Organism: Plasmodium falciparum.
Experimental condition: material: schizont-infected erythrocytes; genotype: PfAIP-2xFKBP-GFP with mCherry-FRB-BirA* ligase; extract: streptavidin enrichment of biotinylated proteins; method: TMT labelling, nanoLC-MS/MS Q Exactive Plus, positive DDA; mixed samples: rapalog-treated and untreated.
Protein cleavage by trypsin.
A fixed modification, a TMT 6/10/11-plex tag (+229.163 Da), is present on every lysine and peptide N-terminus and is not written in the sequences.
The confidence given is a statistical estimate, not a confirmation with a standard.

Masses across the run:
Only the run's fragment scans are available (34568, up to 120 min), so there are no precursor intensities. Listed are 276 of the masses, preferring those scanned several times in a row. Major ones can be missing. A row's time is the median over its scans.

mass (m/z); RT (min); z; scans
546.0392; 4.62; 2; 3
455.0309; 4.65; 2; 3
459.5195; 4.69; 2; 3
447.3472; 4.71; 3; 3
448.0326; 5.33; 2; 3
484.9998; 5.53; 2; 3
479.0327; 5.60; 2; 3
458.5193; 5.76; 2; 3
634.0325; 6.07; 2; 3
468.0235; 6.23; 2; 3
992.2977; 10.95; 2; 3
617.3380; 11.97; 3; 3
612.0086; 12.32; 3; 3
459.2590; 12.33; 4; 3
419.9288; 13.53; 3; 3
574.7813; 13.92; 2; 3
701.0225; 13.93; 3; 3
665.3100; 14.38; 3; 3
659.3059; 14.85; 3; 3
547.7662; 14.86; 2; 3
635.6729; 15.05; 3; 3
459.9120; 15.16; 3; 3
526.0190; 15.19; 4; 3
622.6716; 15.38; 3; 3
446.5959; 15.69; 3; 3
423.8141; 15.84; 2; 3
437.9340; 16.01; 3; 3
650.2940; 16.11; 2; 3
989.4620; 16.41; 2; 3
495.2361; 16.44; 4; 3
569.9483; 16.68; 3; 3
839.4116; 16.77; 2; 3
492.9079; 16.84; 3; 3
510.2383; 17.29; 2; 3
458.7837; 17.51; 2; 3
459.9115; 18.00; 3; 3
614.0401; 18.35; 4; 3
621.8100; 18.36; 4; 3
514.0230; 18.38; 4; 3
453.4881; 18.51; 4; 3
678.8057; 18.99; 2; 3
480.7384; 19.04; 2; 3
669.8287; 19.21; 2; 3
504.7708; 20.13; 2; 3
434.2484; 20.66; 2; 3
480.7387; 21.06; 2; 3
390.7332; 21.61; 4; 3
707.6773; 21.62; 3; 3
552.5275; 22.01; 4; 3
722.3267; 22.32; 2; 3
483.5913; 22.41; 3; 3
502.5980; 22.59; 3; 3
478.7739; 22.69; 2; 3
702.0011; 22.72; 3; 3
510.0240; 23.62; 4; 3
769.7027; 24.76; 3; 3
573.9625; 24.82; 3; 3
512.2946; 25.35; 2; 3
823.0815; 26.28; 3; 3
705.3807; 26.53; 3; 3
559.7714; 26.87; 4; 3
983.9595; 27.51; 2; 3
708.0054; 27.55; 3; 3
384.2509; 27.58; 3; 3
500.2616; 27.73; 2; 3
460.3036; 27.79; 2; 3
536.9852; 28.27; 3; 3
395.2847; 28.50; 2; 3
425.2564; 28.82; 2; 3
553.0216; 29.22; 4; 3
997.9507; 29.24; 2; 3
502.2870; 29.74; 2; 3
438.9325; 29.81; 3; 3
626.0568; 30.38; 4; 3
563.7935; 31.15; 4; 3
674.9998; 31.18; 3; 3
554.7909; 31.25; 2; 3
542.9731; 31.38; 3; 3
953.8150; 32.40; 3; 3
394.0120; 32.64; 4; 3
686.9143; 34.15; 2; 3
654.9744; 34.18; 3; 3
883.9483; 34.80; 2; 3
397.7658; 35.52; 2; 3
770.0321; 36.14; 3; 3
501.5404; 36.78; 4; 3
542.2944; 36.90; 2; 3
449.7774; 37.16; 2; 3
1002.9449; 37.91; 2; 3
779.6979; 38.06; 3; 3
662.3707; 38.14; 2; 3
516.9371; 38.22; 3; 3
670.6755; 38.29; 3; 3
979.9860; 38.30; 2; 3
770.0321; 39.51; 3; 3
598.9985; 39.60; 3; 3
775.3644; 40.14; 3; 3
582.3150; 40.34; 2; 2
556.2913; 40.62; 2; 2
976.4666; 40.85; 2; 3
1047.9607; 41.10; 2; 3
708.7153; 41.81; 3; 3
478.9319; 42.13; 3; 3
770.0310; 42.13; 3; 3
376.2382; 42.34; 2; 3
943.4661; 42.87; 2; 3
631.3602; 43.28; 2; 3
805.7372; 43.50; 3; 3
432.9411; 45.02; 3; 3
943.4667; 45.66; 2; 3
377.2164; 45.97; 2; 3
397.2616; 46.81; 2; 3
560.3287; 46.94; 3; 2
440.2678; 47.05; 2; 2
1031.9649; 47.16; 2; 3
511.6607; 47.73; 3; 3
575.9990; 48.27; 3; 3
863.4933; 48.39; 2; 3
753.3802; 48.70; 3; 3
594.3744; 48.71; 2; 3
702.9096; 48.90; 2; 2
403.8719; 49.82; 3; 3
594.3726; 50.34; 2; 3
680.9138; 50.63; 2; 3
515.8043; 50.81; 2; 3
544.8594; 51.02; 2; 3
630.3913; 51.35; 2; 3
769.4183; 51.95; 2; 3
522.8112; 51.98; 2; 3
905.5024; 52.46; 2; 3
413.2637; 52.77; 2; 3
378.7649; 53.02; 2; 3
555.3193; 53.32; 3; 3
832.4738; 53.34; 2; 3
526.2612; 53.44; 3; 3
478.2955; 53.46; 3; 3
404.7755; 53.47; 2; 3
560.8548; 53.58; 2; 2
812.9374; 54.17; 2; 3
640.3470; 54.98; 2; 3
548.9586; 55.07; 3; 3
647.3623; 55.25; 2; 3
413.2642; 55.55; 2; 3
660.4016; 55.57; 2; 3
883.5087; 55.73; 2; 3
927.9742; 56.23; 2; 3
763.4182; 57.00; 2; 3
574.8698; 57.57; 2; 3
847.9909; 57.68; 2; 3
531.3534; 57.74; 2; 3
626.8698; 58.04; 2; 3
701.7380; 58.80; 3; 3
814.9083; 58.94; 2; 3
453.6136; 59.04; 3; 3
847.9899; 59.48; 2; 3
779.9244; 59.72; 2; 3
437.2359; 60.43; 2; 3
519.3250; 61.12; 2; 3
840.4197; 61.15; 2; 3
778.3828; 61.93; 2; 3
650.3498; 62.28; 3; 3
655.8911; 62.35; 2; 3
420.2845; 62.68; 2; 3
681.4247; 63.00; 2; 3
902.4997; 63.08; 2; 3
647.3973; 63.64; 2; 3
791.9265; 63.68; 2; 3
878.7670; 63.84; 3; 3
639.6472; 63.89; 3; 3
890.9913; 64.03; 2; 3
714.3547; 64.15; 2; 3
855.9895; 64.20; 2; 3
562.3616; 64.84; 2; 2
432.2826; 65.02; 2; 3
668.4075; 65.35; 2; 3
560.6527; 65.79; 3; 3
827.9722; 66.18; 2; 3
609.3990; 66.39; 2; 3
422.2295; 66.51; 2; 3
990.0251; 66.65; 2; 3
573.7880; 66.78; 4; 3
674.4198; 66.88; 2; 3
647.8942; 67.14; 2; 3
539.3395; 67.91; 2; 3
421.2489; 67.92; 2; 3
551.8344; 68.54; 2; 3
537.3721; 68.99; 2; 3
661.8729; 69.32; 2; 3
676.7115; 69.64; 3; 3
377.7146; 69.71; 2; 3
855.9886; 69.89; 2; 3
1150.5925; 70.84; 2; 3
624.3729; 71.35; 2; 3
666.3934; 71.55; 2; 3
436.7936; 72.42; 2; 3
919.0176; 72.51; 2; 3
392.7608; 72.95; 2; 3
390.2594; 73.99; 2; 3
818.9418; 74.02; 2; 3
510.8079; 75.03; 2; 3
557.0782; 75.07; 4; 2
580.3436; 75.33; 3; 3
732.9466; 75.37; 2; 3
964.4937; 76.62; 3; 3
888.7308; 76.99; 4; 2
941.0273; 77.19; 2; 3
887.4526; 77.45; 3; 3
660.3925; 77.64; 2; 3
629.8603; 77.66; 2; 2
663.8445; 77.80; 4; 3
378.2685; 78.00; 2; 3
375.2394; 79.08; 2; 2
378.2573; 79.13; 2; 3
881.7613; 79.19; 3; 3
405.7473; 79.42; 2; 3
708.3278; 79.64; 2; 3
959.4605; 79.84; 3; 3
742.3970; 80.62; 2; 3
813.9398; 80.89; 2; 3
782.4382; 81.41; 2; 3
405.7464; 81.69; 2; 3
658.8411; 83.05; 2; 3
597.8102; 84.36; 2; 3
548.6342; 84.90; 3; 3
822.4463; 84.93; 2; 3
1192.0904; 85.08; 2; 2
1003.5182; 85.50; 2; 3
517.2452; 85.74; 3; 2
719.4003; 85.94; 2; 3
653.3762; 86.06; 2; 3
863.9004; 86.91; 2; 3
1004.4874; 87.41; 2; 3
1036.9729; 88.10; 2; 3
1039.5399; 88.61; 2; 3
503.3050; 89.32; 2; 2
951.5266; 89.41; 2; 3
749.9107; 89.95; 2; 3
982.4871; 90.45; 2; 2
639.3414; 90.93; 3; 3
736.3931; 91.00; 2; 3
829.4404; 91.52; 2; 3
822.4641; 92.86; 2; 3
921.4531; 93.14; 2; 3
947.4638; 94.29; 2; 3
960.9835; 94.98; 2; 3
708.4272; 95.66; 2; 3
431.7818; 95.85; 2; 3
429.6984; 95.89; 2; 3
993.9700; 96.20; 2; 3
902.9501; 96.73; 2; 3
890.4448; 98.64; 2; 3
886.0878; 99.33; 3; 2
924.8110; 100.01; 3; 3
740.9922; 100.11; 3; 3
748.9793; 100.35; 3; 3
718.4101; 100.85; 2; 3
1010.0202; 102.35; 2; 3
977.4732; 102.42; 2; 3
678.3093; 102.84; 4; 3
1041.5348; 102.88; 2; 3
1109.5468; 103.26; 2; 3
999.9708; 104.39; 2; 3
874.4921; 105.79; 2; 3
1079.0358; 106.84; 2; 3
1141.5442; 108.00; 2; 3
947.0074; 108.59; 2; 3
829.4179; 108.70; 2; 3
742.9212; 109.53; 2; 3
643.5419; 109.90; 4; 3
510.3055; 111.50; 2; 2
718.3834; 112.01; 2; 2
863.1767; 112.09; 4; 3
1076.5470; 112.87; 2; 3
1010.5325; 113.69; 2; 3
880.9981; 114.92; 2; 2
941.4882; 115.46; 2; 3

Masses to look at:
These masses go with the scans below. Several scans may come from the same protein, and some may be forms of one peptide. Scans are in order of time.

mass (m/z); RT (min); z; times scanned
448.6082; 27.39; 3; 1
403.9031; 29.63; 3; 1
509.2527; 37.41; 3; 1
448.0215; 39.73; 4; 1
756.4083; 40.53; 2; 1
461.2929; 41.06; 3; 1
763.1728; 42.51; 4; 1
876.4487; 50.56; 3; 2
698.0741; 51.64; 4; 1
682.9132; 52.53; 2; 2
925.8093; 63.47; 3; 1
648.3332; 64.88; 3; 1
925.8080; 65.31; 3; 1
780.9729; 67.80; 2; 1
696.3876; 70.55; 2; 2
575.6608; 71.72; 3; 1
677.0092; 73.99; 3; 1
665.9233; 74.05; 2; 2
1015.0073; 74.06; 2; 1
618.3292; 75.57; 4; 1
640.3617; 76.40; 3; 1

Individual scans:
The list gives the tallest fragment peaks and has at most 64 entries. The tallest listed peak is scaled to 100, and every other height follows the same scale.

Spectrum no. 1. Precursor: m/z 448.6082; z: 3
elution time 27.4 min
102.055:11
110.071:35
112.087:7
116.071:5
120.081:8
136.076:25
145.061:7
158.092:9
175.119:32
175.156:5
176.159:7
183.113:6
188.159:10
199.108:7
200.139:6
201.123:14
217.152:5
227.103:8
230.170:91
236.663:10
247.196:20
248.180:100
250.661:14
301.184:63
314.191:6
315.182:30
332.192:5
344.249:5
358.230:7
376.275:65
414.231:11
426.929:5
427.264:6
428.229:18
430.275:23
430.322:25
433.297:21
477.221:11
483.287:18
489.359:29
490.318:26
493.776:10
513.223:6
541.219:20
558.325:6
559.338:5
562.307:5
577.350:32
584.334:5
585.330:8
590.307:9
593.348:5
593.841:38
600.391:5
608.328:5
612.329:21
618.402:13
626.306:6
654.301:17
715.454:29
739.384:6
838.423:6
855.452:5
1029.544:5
Sequences that fit:
1. RNEPELK: firm
Marked peaks:
  376.28 y1
  489.36 y2
  618.40 y3
  715.45 y4
  358.23 y4^2
  250.66 b2^2
  315.18 b3^2
  855.45 b5
  428.23 b5^2
  600.39 y3-H2O
  483.29 b2-NH3
  612.33 b3-NH3
  838.42 b5-NH3
  102.06 imm(E)
  112.09 imm(R-NH3)
  230.17 whole tag

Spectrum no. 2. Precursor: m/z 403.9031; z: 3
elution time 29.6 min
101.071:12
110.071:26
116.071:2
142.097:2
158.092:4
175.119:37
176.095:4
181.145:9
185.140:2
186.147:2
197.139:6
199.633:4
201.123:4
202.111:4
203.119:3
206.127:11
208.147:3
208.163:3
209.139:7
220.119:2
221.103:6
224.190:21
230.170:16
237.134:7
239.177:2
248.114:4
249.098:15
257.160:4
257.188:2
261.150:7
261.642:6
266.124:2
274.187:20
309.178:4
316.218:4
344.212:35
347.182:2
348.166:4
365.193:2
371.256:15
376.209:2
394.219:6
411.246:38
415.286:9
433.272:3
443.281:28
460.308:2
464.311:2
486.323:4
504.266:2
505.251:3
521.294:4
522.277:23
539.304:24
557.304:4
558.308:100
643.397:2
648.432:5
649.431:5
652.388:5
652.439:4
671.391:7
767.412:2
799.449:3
Sequences that fit:
1. NVDIQHVR: firm
Marked peaks:
  175.12 y1
  274.19 y2
  411.25 y3
  206.13 y3^2
  539.30 y4
  652.39 y5
  767.41 y6
  344.21 b1
  443.28 b2
  558.31 b3
  671.39 b4
  799.45 b5
  158.09 y1-NH3
  257.16 y2-NH3
  394.22 y3-NH3
  521.29 y4-H2O
  522.28 y4-NH3
  261.64 y4-NH3^2
  316.22 a1
  415.29 a2
  643.40 a4
  209.14 int HV-CO
  237.13 int HV
  266.12 int QH
  365.19 int QHV
  101.07 imm(Q)
  110.07 imm(H)
  230.17 whole tag

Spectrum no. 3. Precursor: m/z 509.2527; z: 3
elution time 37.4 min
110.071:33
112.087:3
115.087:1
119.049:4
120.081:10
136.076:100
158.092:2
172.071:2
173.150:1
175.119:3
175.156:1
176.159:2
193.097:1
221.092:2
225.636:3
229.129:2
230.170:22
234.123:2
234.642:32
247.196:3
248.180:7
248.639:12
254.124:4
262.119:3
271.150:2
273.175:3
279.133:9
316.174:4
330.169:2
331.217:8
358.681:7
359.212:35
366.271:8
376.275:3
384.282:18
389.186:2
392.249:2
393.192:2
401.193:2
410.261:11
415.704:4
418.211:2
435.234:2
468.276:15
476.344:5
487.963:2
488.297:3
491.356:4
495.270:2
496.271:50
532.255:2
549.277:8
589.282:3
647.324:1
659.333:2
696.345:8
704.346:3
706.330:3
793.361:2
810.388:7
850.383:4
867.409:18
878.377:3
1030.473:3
Sequences that fit:
1. EHYGNFNRPY: firm
Marked peaks:
  279.13 y2
  435.23 y3
  549.28 y4
  696.35 y5
  810.39 y6
  867.41 y7
  1030.47 y8
  359.21 b1
  496.27 b2
  248.64 b2^2
  659.33 b3
  330.17 b3^2
  358.68 b4^2
  415.70 b5^2
  418.21 y3-NH3
  532.26 y4-NH3
  793.36 y6-NH3
  850.38 y7-NH3
  331.22 a1
  468.28 a2
  172.07 int GN
  193.10 int YG-CO
  221.09 int YG
  234.12 int NF-CO
  262.12 int NF
  271.15 int NR
  110.07 imm(H)
  112.09 imm(R-NH3)
  120.08 imm(F)
  136.08 imm(Y)
  230.17 whole tag

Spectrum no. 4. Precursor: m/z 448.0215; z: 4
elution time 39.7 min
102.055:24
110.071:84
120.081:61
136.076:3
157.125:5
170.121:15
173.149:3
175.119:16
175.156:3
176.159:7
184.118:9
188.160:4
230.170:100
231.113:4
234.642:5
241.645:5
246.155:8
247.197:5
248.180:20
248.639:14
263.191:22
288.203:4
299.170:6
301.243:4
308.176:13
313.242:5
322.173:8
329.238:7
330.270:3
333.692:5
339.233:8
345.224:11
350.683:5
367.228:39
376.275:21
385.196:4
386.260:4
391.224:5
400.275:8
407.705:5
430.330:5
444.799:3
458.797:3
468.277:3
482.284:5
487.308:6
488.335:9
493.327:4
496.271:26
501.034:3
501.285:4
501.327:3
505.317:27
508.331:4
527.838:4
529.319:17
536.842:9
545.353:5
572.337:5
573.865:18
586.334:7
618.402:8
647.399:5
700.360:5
Sequences that fit:
1. HEFGNKIEK: firm
Marked peaks:
  376.28 y1
  505.32 y2
  618.40 y3
  488.34 y4^2
  545.35 y5^2
  573.87 y6^2
  647.40 y7^2
  367.23 b1
  184.12 b1^2
  496.27 b2
  248.64 b2^2
  322.17 b3^2
  700.36 b4
  350.68 b4^2
  407.71 b5^2
  586.33 b6^2
  391.22 b6^3
  487.31 y2-H2O
  536.84 y5-NH3^2
  339.23 a1
  468.28 a2
  102.06 imm(E)
  110.07 imm(H)
  120.08 imm(F)
  230.17 whole tag

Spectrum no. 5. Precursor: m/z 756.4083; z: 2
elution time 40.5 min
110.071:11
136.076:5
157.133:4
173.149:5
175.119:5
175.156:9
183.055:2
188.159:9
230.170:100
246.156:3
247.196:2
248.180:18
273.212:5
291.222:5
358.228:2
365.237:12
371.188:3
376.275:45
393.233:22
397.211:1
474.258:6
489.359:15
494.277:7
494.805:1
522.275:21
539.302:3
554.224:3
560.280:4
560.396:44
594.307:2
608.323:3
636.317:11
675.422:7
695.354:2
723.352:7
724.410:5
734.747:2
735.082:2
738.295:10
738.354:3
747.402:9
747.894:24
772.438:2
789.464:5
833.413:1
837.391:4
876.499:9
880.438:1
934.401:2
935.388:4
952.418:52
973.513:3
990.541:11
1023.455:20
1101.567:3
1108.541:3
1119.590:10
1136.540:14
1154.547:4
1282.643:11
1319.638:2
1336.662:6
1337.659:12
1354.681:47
Sequences that fit:
1. YENSNDALK: firm
Marked peaks:
  376.28 y1
  489.36 y2
  560.40 y3
  675.42 y4
  789.46 y5
  876.50 y6
  990.54 y7
  1119.59 y8
  393.23 b1
  522.28 b2
  636.32 b3
  723.35 b4
  837.39 b5
  952.42 b6
  1023.46 b7
  1136.54 b8
  772.44 y5-NH3
  973.51 y7-NH3
  1101.57 y8-H2O
  934.40 b6-H2O
  935.39 b6-NH3
  365.24 a1
  494.28 a2
  608.32 a3
  695.35 a4
  1108.54 a8
  747.40 precursor-H2O^2
  747.89 precursor-NH3^2
  136.08 imm(Y)
  230.17 whole tag

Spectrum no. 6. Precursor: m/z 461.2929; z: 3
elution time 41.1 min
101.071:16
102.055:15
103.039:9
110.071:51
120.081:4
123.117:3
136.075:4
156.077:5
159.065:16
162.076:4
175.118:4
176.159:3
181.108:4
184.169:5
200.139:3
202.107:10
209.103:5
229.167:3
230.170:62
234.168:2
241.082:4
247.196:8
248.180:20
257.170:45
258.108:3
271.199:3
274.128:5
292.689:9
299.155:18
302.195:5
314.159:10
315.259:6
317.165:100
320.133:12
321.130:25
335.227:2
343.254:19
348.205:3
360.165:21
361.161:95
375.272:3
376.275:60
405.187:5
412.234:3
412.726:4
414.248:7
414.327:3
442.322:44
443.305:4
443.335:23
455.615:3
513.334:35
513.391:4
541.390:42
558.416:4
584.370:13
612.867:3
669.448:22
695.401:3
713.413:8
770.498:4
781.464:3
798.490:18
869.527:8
Sequences that fit:
1. IVVQEAHK: firm
Marked peaks:
  376.28 y1
  513.33 y2
  257.17 y2^2
  584.37 y3
  292.69 y3^2
  713.41 y4
  343.25 b1
  442.32 b2
  541.39 b3
  669.45 b4
  798.49 b5
  869.53 b6
  695.40 y4-H2O
  348.21 y4-H2O^2
  412.23 y5-H2O^2
  412.73 y5-NH3^2
  781.46 b5-NH3
  315.26 a1
  414.33 a2
  513.39 a3
  770.50 a5
  455.62 precursor-NH3^3
  181.11 int AH-CO
  209.10 int AH
  258.11 int QE
  101.07 imm(Q)
  102.06 imm(E)
  110.07 imm(H)
  230.17 whole tag

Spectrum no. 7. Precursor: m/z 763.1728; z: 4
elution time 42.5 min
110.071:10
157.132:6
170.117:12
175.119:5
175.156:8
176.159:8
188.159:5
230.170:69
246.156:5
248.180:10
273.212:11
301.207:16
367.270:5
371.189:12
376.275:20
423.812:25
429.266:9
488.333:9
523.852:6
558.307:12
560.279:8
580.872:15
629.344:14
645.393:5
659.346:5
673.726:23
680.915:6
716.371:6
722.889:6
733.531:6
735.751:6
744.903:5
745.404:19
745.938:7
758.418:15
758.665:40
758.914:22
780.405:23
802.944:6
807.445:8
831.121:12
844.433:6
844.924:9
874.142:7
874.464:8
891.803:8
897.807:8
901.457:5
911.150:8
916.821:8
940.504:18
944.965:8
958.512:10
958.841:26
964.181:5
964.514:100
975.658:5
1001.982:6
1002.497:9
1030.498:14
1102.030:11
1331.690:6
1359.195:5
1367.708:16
Sequences that fit:
1. AQEASQGEGKDEAENAELKK selected as M+1: firm
Marked peaks:
  376.28 y1
  733.53 y2
  367.27 y2^2
  423.81 y3^2
  975.66 y4
  488.33 y4^2
  523.85 y5^2
  580.87 y6^2
  645.39 y7^2
  680.92 y8^2
  802.94 y10^2
  673.73 y12^3
  735.75 y14^3
  807.45 y16^3
  831.12 y17^3
  874.14 y18^3
  916.82 y19^3
  301.21 b1
  429.27 b2
  558.31 b3
  629.34 b4
  716.37 b5
  844.43 b6
  901.46 b7
  1030.50 b8
  722.89 b10^2
  780.41 b11^2
  844.92 b12^2
  944.97 b14^2
  1001.98 b15^2
  1102.03 b17^2
  891.80 b19^3
  273.21 a1
  1002.50 a8
  758.42 precursor-H2O^4
  758.67 precursor-NH3^4
  230.17 whole tag
  758.91 precursor-NH3^4+i

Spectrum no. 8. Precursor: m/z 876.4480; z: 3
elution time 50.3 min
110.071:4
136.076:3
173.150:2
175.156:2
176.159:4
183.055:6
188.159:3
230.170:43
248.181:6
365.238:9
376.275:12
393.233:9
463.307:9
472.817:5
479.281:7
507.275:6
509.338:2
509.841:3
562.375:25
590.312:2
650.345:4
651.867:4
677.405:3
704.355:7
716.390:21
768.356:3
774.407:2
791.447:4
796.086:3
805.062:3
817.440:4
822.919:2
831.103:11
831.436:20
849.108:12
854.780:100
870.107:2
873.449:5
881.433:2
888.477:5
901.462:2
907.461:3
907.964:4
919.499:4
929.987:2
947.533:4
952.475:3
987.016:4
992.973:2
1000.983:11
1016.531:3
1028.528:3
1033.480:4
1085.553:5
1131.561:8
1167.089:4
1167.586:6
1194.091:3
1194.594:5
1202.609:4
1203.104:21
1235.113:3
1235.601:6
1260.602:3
Sequences that fit:
1. YNM[Oxidation]NIAQDEINRQNDVSK selected as M+1: firm
Marked peaks:
  376.28 y1
  463.31 y2
  562.38 y3
  677.41 y4
  791.45 y5
  919.50 y6
  651.87 y9^2
  716.39 y10^2
  873.45 y13^2
  929.99 y14^2
  987.02 y15^2
  393.23 b1
  507.28 b2
  768.36 b4
  881.43 b5
  952.48 b6
  590.31 b3-CH4SO
  704.36 b4-CH4SO
  817.44 b5-CH4SO
  888.48 b6-CH4SO
  1016.53 b7-CH4SO
  1131.56 b8-CH4SO
  1260.60 b9-CH4SO
  365.24 a1
  479.28 a2
  854.78 precursor-CH4SO^3
  870.11 precursor-H2O^3
  136.08 imm(Y)
  230.17 whole tag

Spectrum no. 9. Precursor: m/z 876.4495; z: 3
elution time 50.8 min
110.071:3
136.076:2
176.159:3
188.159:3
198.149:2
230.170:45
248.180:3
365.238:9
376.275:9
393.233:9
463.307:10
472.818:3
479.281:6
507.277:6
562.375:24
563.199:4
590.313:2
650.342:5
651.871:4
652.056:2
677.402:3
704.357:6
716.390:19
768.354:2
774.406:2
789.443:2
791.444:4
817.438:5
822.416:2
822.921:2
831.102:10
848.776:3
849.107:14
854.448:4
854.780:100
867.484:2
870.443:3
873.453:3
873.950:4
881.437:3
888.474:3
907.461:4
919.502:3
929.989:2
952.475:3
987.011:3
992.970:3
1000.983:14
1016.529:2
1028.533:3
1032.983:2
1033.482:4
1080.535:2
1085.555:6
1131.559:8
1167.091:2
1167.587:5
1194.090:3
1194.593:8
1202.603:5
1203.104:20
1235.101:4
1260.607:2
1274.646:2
Sequences that fit:
1. YNM[Oxidation]NIAQDEINRQNDVSK selected as M+1: firm
Marked peaks:
  376.28 y1
  463.31 y2
  562.38 y3
  677.40 y4
  791.44 y5
  919.50 y6
  651.87 y9^2
  716.39 y10^2
  873.45 y13^2
  929.99 y14^2
  987.01 y15^2
  393.23 b1
  507.28 b2
  768.35 b4
  881.44 b5
  952.48 b6
  1080.54 b7
  1032.98 b15^2
  590.31 b3-CH4SO
  704.36 b4-CH4SO
  817.44 b5-CH4SO
  888.47 b6-CH4SO
  1016.53 b7-CH4SO
  1131.56 b8-CH4SO
  1260.61 b9-CH4SO
  365.24 a1
  479.28 a2
  854.78 precursor-CH4SO^3
  870.44 precursor-NH3^3
  136.08 imm(Y)
  230.17 whole tag
  873.95 y13^2+i
  1033.48 b15^2+i

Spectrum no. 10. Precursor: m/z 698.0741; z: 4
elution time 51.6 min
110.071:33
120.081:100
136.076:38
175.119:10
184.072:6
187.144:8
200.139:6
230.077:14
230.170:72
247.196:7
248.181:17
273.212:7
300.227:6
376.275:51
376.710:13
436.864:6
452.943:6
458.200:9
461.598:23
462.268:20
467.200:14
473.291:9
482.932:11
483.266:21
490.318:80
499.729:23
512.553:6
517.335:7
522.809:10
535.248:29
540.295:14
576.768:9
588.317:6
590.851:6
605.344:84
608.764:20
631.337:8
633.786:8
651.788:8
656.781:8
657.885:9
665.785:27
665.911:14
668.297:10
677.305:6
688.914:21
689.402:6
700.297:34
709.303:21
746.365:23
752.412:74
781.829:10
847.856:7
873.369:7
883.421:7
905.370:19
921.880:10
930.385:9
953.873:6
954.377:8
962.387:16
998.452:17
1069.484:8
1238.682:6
Sequences that fit:
1. YTHDHDAM[Oxidation]NSYNDNIFN[Deamidated]NK selected as M+1: good
Marked peaks:
  376.28 y1
  490.32 y2
  605.34 y3
  752.41 y4
  376.71 y4^2
  631.34 b3
  746.37 b4
  883.42 b5
  998.45 b6
  499.73 b6^2
  1069.48 b7
  535.25 b7^2
  608.76 b8^2
  665.79 b9^2
  709.30 b10^2
  847.86 b12^2
  905.37 b13^2
  962.39 b14^2
  473.29 y2-NH3
  588.32 y3-NH3
  656.78 b9-H2O^2
  700.30 b10-H2O^2
  781.83 b11-H2O^2
  953.87 b14-NH3^2
  230.08 int ND
  110.07 imm(H)
  120.08 imm(F)
  136.08 imm(Y)
  230.17 whole tag
  954.38 b14-NH3^2+i

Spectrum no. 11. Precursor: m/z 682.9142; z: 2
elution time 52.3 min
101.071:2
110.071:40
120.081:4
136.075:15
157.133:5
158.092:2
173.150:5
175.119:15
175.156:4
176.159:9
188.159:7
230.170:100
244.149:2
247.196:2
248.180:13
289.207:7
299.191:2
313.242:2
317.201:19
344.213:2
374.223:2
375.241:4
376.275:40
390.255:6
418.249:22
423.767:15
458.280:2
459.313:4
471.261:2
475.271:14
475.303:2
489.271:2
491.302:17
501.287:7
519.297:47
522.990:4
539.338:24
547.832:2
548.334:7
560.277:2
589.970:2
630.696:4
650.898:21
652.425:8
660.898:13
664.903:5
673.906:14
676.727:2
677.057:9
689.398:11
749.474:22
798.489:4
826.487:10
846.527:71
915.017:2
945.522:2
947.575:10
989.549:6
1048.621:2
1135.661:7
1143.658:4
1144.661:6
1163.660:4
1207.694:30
Sequences that fit:
1. STTPPLYK: firm
Marked peaks:
  376.28 y1
  539.34 y2
  652.43 y3
  749.47 y4
  375.24 y4^2
  846.53 y5
  423.77 y5^2
  947.58 y6
  1048.62 y7
  317.20 b1
  418.25 b2
  519.30 b3
  826.49 b6
  989.55 b7
  501.29 b3-H2O
  289.21 a1
  390.26 a2
  491.30 a3
  798.49 a6
  673.91 precursor-H2O^2
  471.26 int PPLY
  136.08 imm(Y)
  230.17 whole tag

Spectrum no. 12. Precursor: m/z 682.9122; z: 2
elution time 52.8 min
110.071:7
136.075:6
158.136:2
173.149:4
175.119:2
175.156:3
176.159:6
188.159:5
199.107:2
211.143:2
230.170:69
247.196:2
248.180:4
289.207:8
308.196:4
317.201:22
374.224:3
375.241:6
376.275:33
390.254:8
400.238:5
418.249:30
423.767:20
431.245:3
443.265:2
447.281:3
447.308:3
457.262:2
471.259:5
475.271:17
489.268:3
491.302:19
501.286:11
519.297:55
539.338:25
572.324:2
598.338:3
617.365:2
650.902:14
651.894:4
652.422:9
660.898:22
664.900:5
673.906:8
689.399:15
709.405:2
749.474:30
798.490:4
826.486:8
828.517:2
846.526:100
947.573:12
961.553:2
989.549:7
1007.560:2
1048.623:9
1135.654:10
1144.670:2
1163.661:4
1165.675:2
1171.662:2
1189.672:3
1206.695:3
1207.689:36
Same precursor as scan 11. The peaks in common include scan 11's y2, y3, y4, y4^2, y5, y5^2, y6 and y7.
Sequences that fit:
1. STTPPLYK: firm
Marked peaks:
  376.28 y1
  539.34 y2
  652.42 y3
  749.47 y4
  375.24 y4^2
  846.53 y5
  423.77 y5^2
  947.57 y6
  1048.62 y7
  317.20 b1
  418.25 b2
  519.30 b3
  826.49 b6
  989.55 b7
  400.24 b2-H2O
  501.29 b3-H2O
  598.34 b4-H2O
  289.21 a1
  390.25 a2
  491.30 a3
  798.49 a6
  961.55 a7
  673.91 precursor-H2O^2
  199.11 int TP
  211.14 int PL
  308.20 int PPL
  471.26 int PPLY
  136.08 imm(Y)
  230.17 whole tag

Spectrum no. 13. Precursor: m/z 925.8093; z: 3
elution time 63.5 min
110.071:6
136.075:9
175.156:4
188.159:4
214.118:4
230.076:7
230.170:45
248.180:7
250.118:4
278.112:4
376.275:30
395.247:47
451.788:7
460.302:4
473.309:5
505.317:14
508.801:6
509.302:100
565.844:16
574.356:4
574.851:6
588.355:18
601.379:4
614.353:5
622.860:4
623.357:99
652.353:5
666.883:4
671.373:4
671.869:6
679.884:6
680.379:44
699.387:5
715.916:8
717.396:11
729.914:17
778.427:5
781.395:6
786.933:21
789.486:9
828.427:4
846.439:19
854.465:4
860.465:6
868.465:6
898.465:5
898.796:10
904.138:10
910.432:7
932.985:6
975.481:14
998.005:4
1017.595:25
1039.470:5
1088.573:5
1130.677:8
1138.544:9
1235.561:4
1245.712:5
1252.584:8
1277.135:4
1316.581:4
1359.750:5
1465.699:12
Sequences that fit:
1. SKDLDIN[Deamidated]NVNYEEEM[Oxidation]EK selected as M+1: good
Marked peaks:
  376.28 y1
  505.32 y2
  652.35 y3
  781.40 y4
  910.43 y5
  1039.47 y6
  1316.58 y8
  789.49 b3
  395.25 b3^2
  451.79 b4^2
  1017.60 b5
  509.30 b5^2
  1130.68 b6
  565.84 b6^2
  1245.71 b7
  623.36 b7^2
  1359.75 b8
  680.38 b8^2
  729.91 b9^2
  786.93 b10^2
  868.47 b11^2
  932.99 b12^2
  588.36 y3-CH4SO
  717.40 y4-CH4SO
  846.44 y5-CH4SO
  975.48 y6-CH4SO
  1138.54 y7-CH4SO
  1252.58 y8-CH4SO
  1465.70 y10-CH4SO
  614.35 b7-H2O^2
  671.37 b8-H2O^2
  671.87 b8-NH3^2
  778.43 b10-NH3^2
  904.14 precursor-CH4SO^3
  214.12 int NV
  230.08 int N[Deamidated]N
  250.12 int NY-CO
  278.11 int NY
  136.08 imm(Y)
  230.17 whole tag

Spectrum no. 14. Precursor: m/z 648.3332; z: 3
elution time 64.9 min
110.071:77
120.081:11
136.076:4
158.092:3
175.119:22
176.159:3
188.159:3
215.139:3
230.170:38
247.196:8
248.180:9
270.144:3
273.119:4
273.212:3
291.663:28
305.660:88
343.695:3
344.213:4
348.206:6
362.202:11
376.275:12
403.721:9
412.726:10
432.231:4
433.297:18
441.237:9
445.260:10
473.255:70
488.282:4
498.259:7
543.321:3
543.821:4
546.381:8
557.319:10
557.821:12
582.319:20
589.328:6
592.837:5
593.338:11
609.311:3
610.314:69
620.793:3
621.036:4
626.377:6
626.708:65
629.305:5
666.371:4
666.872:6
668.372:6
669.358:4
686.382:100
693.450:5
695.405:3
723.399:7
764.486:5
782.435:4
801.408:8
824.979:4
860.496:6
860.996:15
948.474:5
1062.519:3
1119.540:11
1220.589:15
Sequences that fit:
1. GGEHITGNFDPTALER: firm
Marked peaks:
  175.12 y1
  488.28 y4
  589.33 y5
  686.38 y6
  343.70 y6^2
  801.41 y7
  948.47 y8
  1062.52 y9
  1119.54 y10
  1220.59 y11
  344.21 b2
  473.26 b3
  610.31 b4
  305.66 b4^2
  723.40 b5
  362.20 b5^2
  412.73 b6^2
  441.24 b7^2
  498.26 b8^2
  629.31 b10^2
  158.09 y1-NH3
  668.37 y6-H2O
  669.36 y6-NH3
  403.72 b6-H2O^2
  432.23 b7-H2O^2
  620.79 b10-NH3^2
  445.26 a3
  582.32 a4
  695.41 a5
  215.14 int IT
  270.14 int PTA
  273.12 int TGN
  110.07 imm(H)
  120.08 imm(F)
  230.17 whole tag

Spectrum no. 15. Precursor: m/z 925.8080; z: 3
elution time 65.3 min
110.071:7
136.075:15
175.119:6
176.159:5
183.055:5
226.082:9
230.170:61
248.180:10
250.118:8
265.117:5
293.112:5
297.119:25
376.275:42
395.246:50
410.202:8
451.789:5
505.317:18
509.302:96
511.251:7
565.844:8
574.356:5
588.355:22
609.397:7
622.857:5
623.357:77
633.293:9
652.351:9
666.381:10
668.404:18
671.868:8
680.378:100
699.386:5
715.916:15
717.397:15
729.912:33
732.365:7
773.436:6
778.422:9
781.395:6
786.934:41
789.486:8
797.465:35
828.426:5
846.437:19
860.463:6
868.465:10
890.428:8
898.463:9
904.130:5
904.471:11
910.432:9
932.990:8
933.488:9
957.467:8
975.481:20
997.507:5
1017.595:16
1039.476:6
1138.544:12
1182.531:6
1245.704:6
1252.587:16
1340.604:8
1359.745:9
Sequences that fit:
1. SKDLDIN[Deamidated]NVNYEEEM[Oxidation]EK selected as M+1: good
Marked peaks:
  376.28 y1
  505.32 y2
  652.35 y3
  781.40 y4
  910.43 y5
  1039.48 y6
  789.49 b3
  395.25 b3^2
  451.79 b4^2
  1017.60 b5
  509.30 b5^2
  565.84 b6^2
  1245.70 b7
  623.36 b7^2
  1359.75 b8
  680.38 b8^2
  729.91 b9^2
  786.93 b10^2
  868.47 b11^2
  932.99 b12^2
  997.51 b13^2
  588.36 y3-CH4SO
  717.40 y4-CH4SO
  846.44 y5-CH4SO
  975.48 y6-CH4SO
  1138.54 y7-CH4SO
  1252.59 y8-CH4SO
  671.87 b8-NH3^2
  778.42 b10-NH3^2
  265.12 int YE-CO
  293.11 int YE
  136.08 imm(Y)
  230.17 whole tag
  933.49 b12^2+i

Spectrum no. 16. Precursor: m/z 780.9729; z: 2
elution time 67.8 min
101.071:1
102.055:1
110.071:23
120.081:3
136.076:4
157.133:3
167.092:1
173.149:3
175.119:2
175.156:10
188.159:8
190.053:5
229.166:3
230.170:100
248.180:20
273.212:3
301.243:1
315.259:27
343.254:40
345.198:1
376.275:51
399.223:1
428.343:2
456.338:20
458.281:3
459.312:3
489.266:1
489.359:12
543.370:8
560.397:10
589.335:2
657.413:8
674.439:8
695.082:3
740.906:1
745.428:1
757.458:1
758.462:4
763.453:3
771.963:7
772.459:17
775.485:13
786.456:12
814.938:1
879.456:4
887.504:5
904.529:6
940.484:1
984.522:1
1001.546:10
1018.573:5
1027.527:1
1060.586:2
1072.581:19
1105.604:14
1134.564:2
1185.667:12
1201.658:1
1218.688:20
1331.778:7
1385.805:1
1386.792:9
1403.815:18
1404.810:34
Sequences that fit:
1. ILSNETNAIK: firm
Marked peaks:
  376.28 y1
  489.36 y2
  560.40 y3
  674.44 y4
  775.49 y5
  904.53 y6
  1018.57 y7
  1105.60 y8
  1218.69 y9
  343.25 b1
  456.34 b2
  543.37 b3
  657.41 b4
  786.46 b5
  887.50 b6
  1001.55 b7
  1072.58 b8
  1185.67 b9
  758.46 y5-NH3
  1201.66 y9-NH3
  984.52 b7-NH3
  315.26 a1
  428.34 a2
  771.96 precursor-H2O^2
  772.46 precursor-NH3^2
  102.06 imm(E)
  230.17 whole tag

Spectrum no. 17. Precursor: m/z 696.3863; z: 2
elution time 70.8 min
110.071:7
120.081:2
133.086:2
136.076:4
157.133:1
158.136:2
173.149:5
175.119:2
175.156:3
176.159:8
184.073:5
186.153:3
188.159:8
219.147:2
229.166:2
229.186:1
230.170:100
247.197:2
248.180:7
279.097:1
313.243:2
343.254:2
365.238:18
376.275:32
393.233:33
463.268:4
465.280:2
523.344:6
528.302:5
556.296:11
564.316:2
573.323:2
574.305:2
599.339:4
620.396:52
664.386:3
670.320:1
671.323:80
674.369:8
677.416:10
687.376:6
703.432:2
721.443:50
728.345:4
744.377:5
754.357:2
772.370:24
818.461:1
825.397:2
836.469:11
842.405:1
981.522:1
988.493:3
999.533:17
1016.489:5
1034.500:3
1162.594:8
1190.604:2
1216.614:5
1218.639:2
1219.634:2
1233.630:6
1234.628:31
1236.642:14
Sequences that fit:
1. YYDTPFK: firm
Marked peaks:
  376.28 y1
  523.34 y2
  620.40 y3
  721.44 y4
  836.47 y5
  999.53 y6
  393.23 b1
  556.30 b2
  671.32 b3
  772.37 b4
  1016.49 b6
  703.43 y4-H2O
  818.46 y5-H2O
  981.52 y6-H2O
  754.36 b4-H2O
  365.24 a1
  528.30 a2
  744.38 a4
  988.49 a6
  687.38 precursor-H2O^2
  279.10 int YD
  120.08 imm(F)
  136.08 imm(Y)
  230.17 whole tag

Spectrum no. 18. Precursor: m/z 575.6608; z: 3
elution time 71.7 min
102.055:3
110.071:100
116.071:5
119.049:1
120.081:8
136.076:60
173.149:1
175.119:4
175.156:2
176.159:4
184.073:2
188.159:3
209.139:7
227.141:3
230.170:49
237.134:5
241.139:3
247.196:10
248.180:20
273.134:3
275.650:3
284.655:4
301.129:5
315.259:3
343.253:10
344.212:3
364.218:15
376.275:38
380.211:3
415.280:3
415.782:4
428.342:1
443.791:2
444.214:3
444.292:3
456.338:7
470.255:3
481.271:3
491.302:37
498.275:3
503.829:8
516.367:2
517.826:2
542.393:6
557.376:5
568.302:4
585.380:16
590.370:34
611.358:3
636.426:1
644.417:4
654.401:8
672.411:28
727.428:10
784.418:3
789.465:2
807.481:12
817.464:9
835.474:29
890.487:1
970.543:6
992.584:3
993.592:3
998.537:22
Sequences that fit:
1. LIESYYHVDK: firm
Marked peaks:
  376.28 y1
  491.30 y2
  590.37 y3
  727.43 y4
  364.22 y4^2
  890.49 y5
  343.25 b1
  456.34 b2
  585.38 b3
  672.41 b4
  835.47 b5
  998.54 b6
  568.30 b7^2
  654.40 b4-H2O
  817.46 b5-H2O
  315.26 a1
  428.34 a2
  644.42 a4
  807.48 a5
  970.54 a6
  209.14 int HV-CO
  237.13 int HV
  273.13 int YH-CO
  301.13 int YH
  102.06 imm(E)
  110.07 imm(H)
  136.08 imm(Y)
  230.17 whole tag

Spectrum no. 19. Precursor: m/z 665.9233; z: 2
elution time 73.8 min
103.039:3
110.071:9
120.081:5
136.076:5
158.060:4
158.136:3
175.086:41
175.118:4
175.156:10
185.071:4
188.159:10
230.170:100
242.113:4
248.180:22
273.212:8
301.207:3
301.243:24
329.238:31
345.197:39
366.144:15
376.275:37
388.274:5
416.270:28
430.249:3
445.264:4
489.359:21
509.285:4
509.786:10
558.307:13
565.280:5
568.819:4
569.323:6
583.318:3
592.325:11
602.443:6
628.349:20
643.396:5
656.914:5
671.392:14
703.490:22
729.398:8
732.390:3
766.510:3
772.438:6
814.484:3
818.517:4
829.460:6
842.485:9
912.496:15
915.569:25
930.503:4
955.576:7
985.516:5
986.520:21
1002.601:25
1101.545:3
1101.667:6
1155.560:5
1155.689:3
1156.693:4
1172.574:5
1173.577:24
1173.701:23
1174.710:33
Sequences that fit:
1. VSPDTILK: firm
Marked peaks:
  376.28 y1
  489.36 y2
  602.44 y3
  703.49 y4
  818.52 y5
  915.57 y6
  1002.60 y7
  329.24 b1
  416.27 b2
  628.35 b4
  729.40 b5
  842.49 b6
  301.24 a1
  388.27 a2
  814.48 a6
  656.91 precursor-H2O^2
  230.17 whole tag

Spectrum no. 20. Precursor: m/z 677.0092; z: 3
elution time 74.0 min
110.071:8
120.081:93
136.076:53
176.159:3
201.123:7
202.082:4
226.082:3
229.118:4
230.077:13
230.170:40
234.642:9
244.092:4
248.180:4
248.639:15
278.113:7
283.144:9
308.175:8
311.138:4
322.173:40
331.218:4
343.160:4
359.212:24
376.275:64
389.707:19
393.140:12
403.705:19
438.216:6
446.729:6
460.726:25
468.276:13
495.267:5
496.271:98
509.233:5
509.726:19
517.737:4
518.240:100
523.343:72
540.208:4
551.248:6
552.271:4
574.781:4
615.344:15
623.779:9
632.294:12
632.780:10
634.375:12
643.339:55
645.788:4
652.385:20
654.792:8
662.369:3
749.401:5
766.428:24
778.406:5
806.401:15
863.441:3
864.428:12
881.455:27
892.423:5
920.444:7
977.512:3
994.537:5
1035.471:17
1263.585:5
Sequences that fit:
1. EHFYNDLDNEFK: firm
Marked peaks:
  376.28 y1
  523.34 y2
  652.39 y3
  766.43 y4
  881.46 y5
  994.54 y6
  359.21 b1
  496.27 b2
  248.64 b2^2
  643.34 b3
  322.17 b3^2
  806.40 b4
  403.71 b4^2
  920.44 b5
  460.73 b5^2
  1035.47 b6
  518.24 b6^2
  574.78 b7^2
  1263.59 b8
  632.29 b8^2
  634.38 y3-H2O
  749.40 y4-NH3
  863.44 y5-H2O
  864.43 y5-NH3
  977.51 y6-NH3
  509.23 b6-H2O^2
  509.73 b6-NH3^2
  623.78 b8-NH3^2
  331.22 a1
  468.28 a2
  615.34 a3
  778.41 a4
  201.12 int DL-CO
  202.08 int ND-CO
  226.08 int NE-H2O
  229.12 int DL
  230.08 int ND
  244.09 int NE
  278.11 int YN
  283.14 int FY-CO
  311.14 int FY
  343.16 int NDL
  393.14 int YND
  540.21 int FYND
  110.07 imm(H)
  120.08 imm(F)
  136.08 imm(Y)
  230.17 whole tag

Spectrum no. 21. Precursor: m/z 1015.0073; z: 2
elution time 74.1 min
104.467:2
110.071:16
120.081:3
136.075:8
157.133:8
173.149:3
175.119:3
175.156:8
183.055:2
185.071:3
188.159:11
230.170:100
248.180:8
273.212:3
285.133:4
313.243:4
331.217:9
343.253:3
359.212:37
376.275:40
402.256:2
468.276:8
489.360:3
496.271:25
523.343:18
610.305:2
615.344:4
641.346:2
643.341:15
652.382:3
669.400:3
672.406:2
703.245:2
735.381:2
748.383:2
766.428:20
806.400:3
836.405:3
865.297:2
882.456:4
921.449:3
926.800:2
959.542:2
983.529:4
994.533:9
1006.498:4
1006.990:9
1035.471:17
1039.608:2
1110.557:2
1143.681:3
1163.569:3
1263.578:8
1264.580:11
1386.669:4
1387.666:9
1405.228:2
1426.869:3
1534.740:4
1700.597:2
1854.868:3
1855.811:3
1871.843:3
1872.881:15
Same neutral mass as scan 20, in a different charge state and at about the same time. Shared peaks include that scan's b4, b6, b8, y1, y2, y3, y4 and y6.
Sequences that fit:
1. EHFYNDLDNEFK: firm
Marked peaks:
  376.28 y1
  523.34 y2
  652.38 y3
  766.43 y4
  994.53 y6
  1386.67 y9
  359.21 b1
  496.27 b2
  643.34 b3
  806.40 b4
  1035.47 b6
  1263.58 b8
  331.22 a1
  468.28 a2
  615.34 a3
  1006.50 precursor-NH3^2
  285.13 int HF
  110.07 imm(H)
  120.08 imm(F)
  136.08 imm(Y)
  230.17 whole tag
  1264.58 b8+i

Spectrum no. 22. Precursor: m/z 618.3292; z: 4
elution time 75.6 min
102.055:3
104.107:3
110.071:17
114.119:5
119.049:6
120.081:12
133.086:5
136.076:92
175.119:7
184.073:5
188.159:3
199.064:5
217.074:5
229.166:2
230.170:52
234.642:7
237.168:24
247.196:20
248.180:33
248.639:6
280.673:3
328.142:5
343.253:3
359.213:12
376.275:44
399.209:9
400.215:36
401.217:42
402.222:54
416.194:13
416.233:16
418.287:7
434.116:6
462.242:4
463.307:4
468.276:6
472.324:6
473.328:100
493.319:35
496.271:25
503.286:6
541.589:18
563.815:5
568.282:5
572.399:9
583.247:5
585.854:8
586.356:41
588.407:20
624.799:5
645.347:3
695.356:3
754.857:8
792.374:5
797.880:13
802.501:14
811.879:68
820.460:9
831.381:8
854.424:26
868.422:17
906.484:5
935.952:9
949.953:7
Relative to scan 3, this peptide measures about 944.55 Da heavier. Recurring here: that scan's b1, b2 and b2^2.
Sequences that fit:
1. EHYGN[Deamidated]FNRPYNIYVPK: firm
Marked peaks:
  376.28 y1
  473.33 y2
  237.17 y2^2
  572.40 y3
  820.46 y11^2
  906.48 y13^2
  359.21 b1
  496.27 b2
  248.64 b2^2
  831.38 b5
  416.19 b5^2
  624.80 b8^2
  754.86 b10^2
  811.88 b11^2
  541.59 b11^3
  868.42 b12^2
  949.95 b13^2
  468.28 a2
  102.06 imm(E)
  110.07 imm(H)
  120.08 imm(F)
  136.08 imm(Y)
  230.17 whole tag

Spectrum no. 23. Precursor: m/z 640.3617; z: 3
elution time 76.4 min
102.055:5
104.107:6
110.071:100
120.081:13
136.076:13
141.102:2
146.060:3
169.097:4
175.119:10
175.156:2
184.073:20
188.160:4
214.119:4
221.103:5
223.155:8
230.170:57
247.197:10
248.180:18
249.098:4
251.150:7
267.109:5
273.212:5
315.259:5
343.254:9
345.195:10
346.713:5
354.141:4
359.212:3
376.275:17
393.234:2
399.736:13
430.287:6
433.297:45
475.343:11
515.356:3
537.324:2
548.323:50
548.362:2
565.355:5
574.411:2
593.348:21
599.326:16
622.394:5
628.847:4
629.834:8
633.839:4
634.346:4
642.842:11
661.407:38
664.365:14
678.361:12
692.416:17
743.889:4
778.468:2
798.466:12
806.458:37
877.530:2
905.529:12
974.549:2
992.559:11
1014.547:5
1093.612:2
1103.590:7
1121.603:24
Sequences that fit:
1. LSYVNVSEHLN[Deamidated]GK: firm
Marked peaks:
  376.28 y1
  433.30 y2
  548.32 y3
  661.41 y4
  798.47 y5
  399.74 y5^2
  1014.55 y7
  343.25 b1
  430.29 b2
  593.35 b3
  692.42 b4
  806.46 b5
  905.53 b6
  992.56 b7
  1121.60 b8
  629.83 b9^2
  743.89 b11^2
  974.55 b7-H2O
  1103.59 b8-H2O
  315.26 a1
  565.36 a3
  778.47 a5
  877.53 a6
  1093.61 a8
  214.12 int VN
  223.16 int HL-CO
  249.10 int EH-H2O
  251.15 int HL
  267.11 int EH
  354.14 int SEH
  102.06 imm(E)
  110.07 imm(H)
  136.08 imm(Y)
  230.17 whole tag

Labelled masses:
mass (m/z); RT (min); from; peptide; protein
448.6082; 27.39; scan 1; RNEPELK; Rhoptry neck protein 3 (Q8I4R5)
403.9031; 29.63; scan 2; NVDIQHVR; Rhoptry neck protein 3 (Q8I4R5)
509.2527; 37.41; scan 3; EHYGNFNRPY; Rhoptry neck protein 3 (Q8I4R5)
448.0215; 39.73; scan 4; HEFGNKIEK; Rhoptry neck protein 3 (Q8I4R5)
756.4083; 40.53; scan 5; YENSNDALK; Rhoptry neck protein 3 (Q8I4R5)
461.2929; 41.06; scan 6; IVVQEAHK; Rhoptry neck protein 3 (Q8I4R5)
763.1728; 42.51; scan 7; AQEASQGEGKDEAENAELKK selected as M+1; Rhoptry neck protein 3 (Q8I4R5)
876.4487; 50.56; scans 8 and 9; YNM[Oxidation]NIAQDEINRQNDVSK selected as M+1; Rhoptry neck protein 3 (Q8I4R5)
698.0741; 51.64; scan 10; YTHDHDAM[Oxidation]NSYNDNIFN[Deamidated]NK selected as M+1; Rhoptry neck protein 3 (Q8I4R5)
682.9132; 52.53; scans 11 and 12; STTPPLYK; Rhoptry neck protein 3 (Q8I4R5)
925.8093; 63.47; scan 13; SKDLDIN[Deamidated]NVNYEEEM[Oxidation]EK selected as M+1; Rhoptry neck protein 3 (Q8I4R5)
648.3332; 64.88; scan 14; GGEHITGNFDPTALER; AAA family ATPase, putative (C0H4M1)
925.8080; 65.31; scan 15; SKDLDIN[Deamidated]NVNYEEEM[Oxidation]EK selected as M+1; Rhoptry neck protein 3 (Q8I4R5)
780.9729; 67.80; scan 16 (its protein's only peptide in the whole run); ILSNETNAIK; rRNA (Adenosine-2'-O-)-methyltransferase, putative (Q8ILH0) (rests on one peptide)
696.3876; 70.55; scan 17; YYDTPFK; Rhoptry neck protein 3 (Q8I4R5)
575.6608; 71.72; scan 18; LIESYYHVDK; Rhoptry neck protein 3 (Q8I4R5)
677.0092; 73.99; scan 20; EHFYNDLDNEFK; Rhoptry neck protein 3 (Q8I4R5)
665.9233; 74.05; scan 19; VSPDTILK; Rhoptry neck protein 3 (Q8I4R5)
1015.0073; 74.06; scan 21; EHFYNDLDNEFK; Rhoptry neck protein 3 (Q8I4R5)
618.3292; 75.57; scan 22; EHYGN[Deamidated]FNRPYNIYVPK; Rhoptry neck protein 3 (Q8I4R5)
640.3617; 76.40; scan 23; LSYVNVSEHLN[Deamidated]GK; Rhoptry neck protein 3 (Q8I4R5)

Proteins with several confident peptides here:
- Scans 1, 2, 3, 4, 5, 6, 7, 8, 9, 10, 11, 12, 13, 15, 17, 18, 19, 20, 21, 22 and 23: 17 peptides of Rhoptry neck protein 3 (PF3D7_1252100, Q8I4R5). These scans cover residues 322-328, 349-361, 468-479, 664-688, 941-950, 978-997, 1142-1150, 1186-1192, 1319-1326, 1589-1596, 1733-1750, 1868-1883, 1909-1916, 2085-2103 and 2153-2161 of its 2215 residues.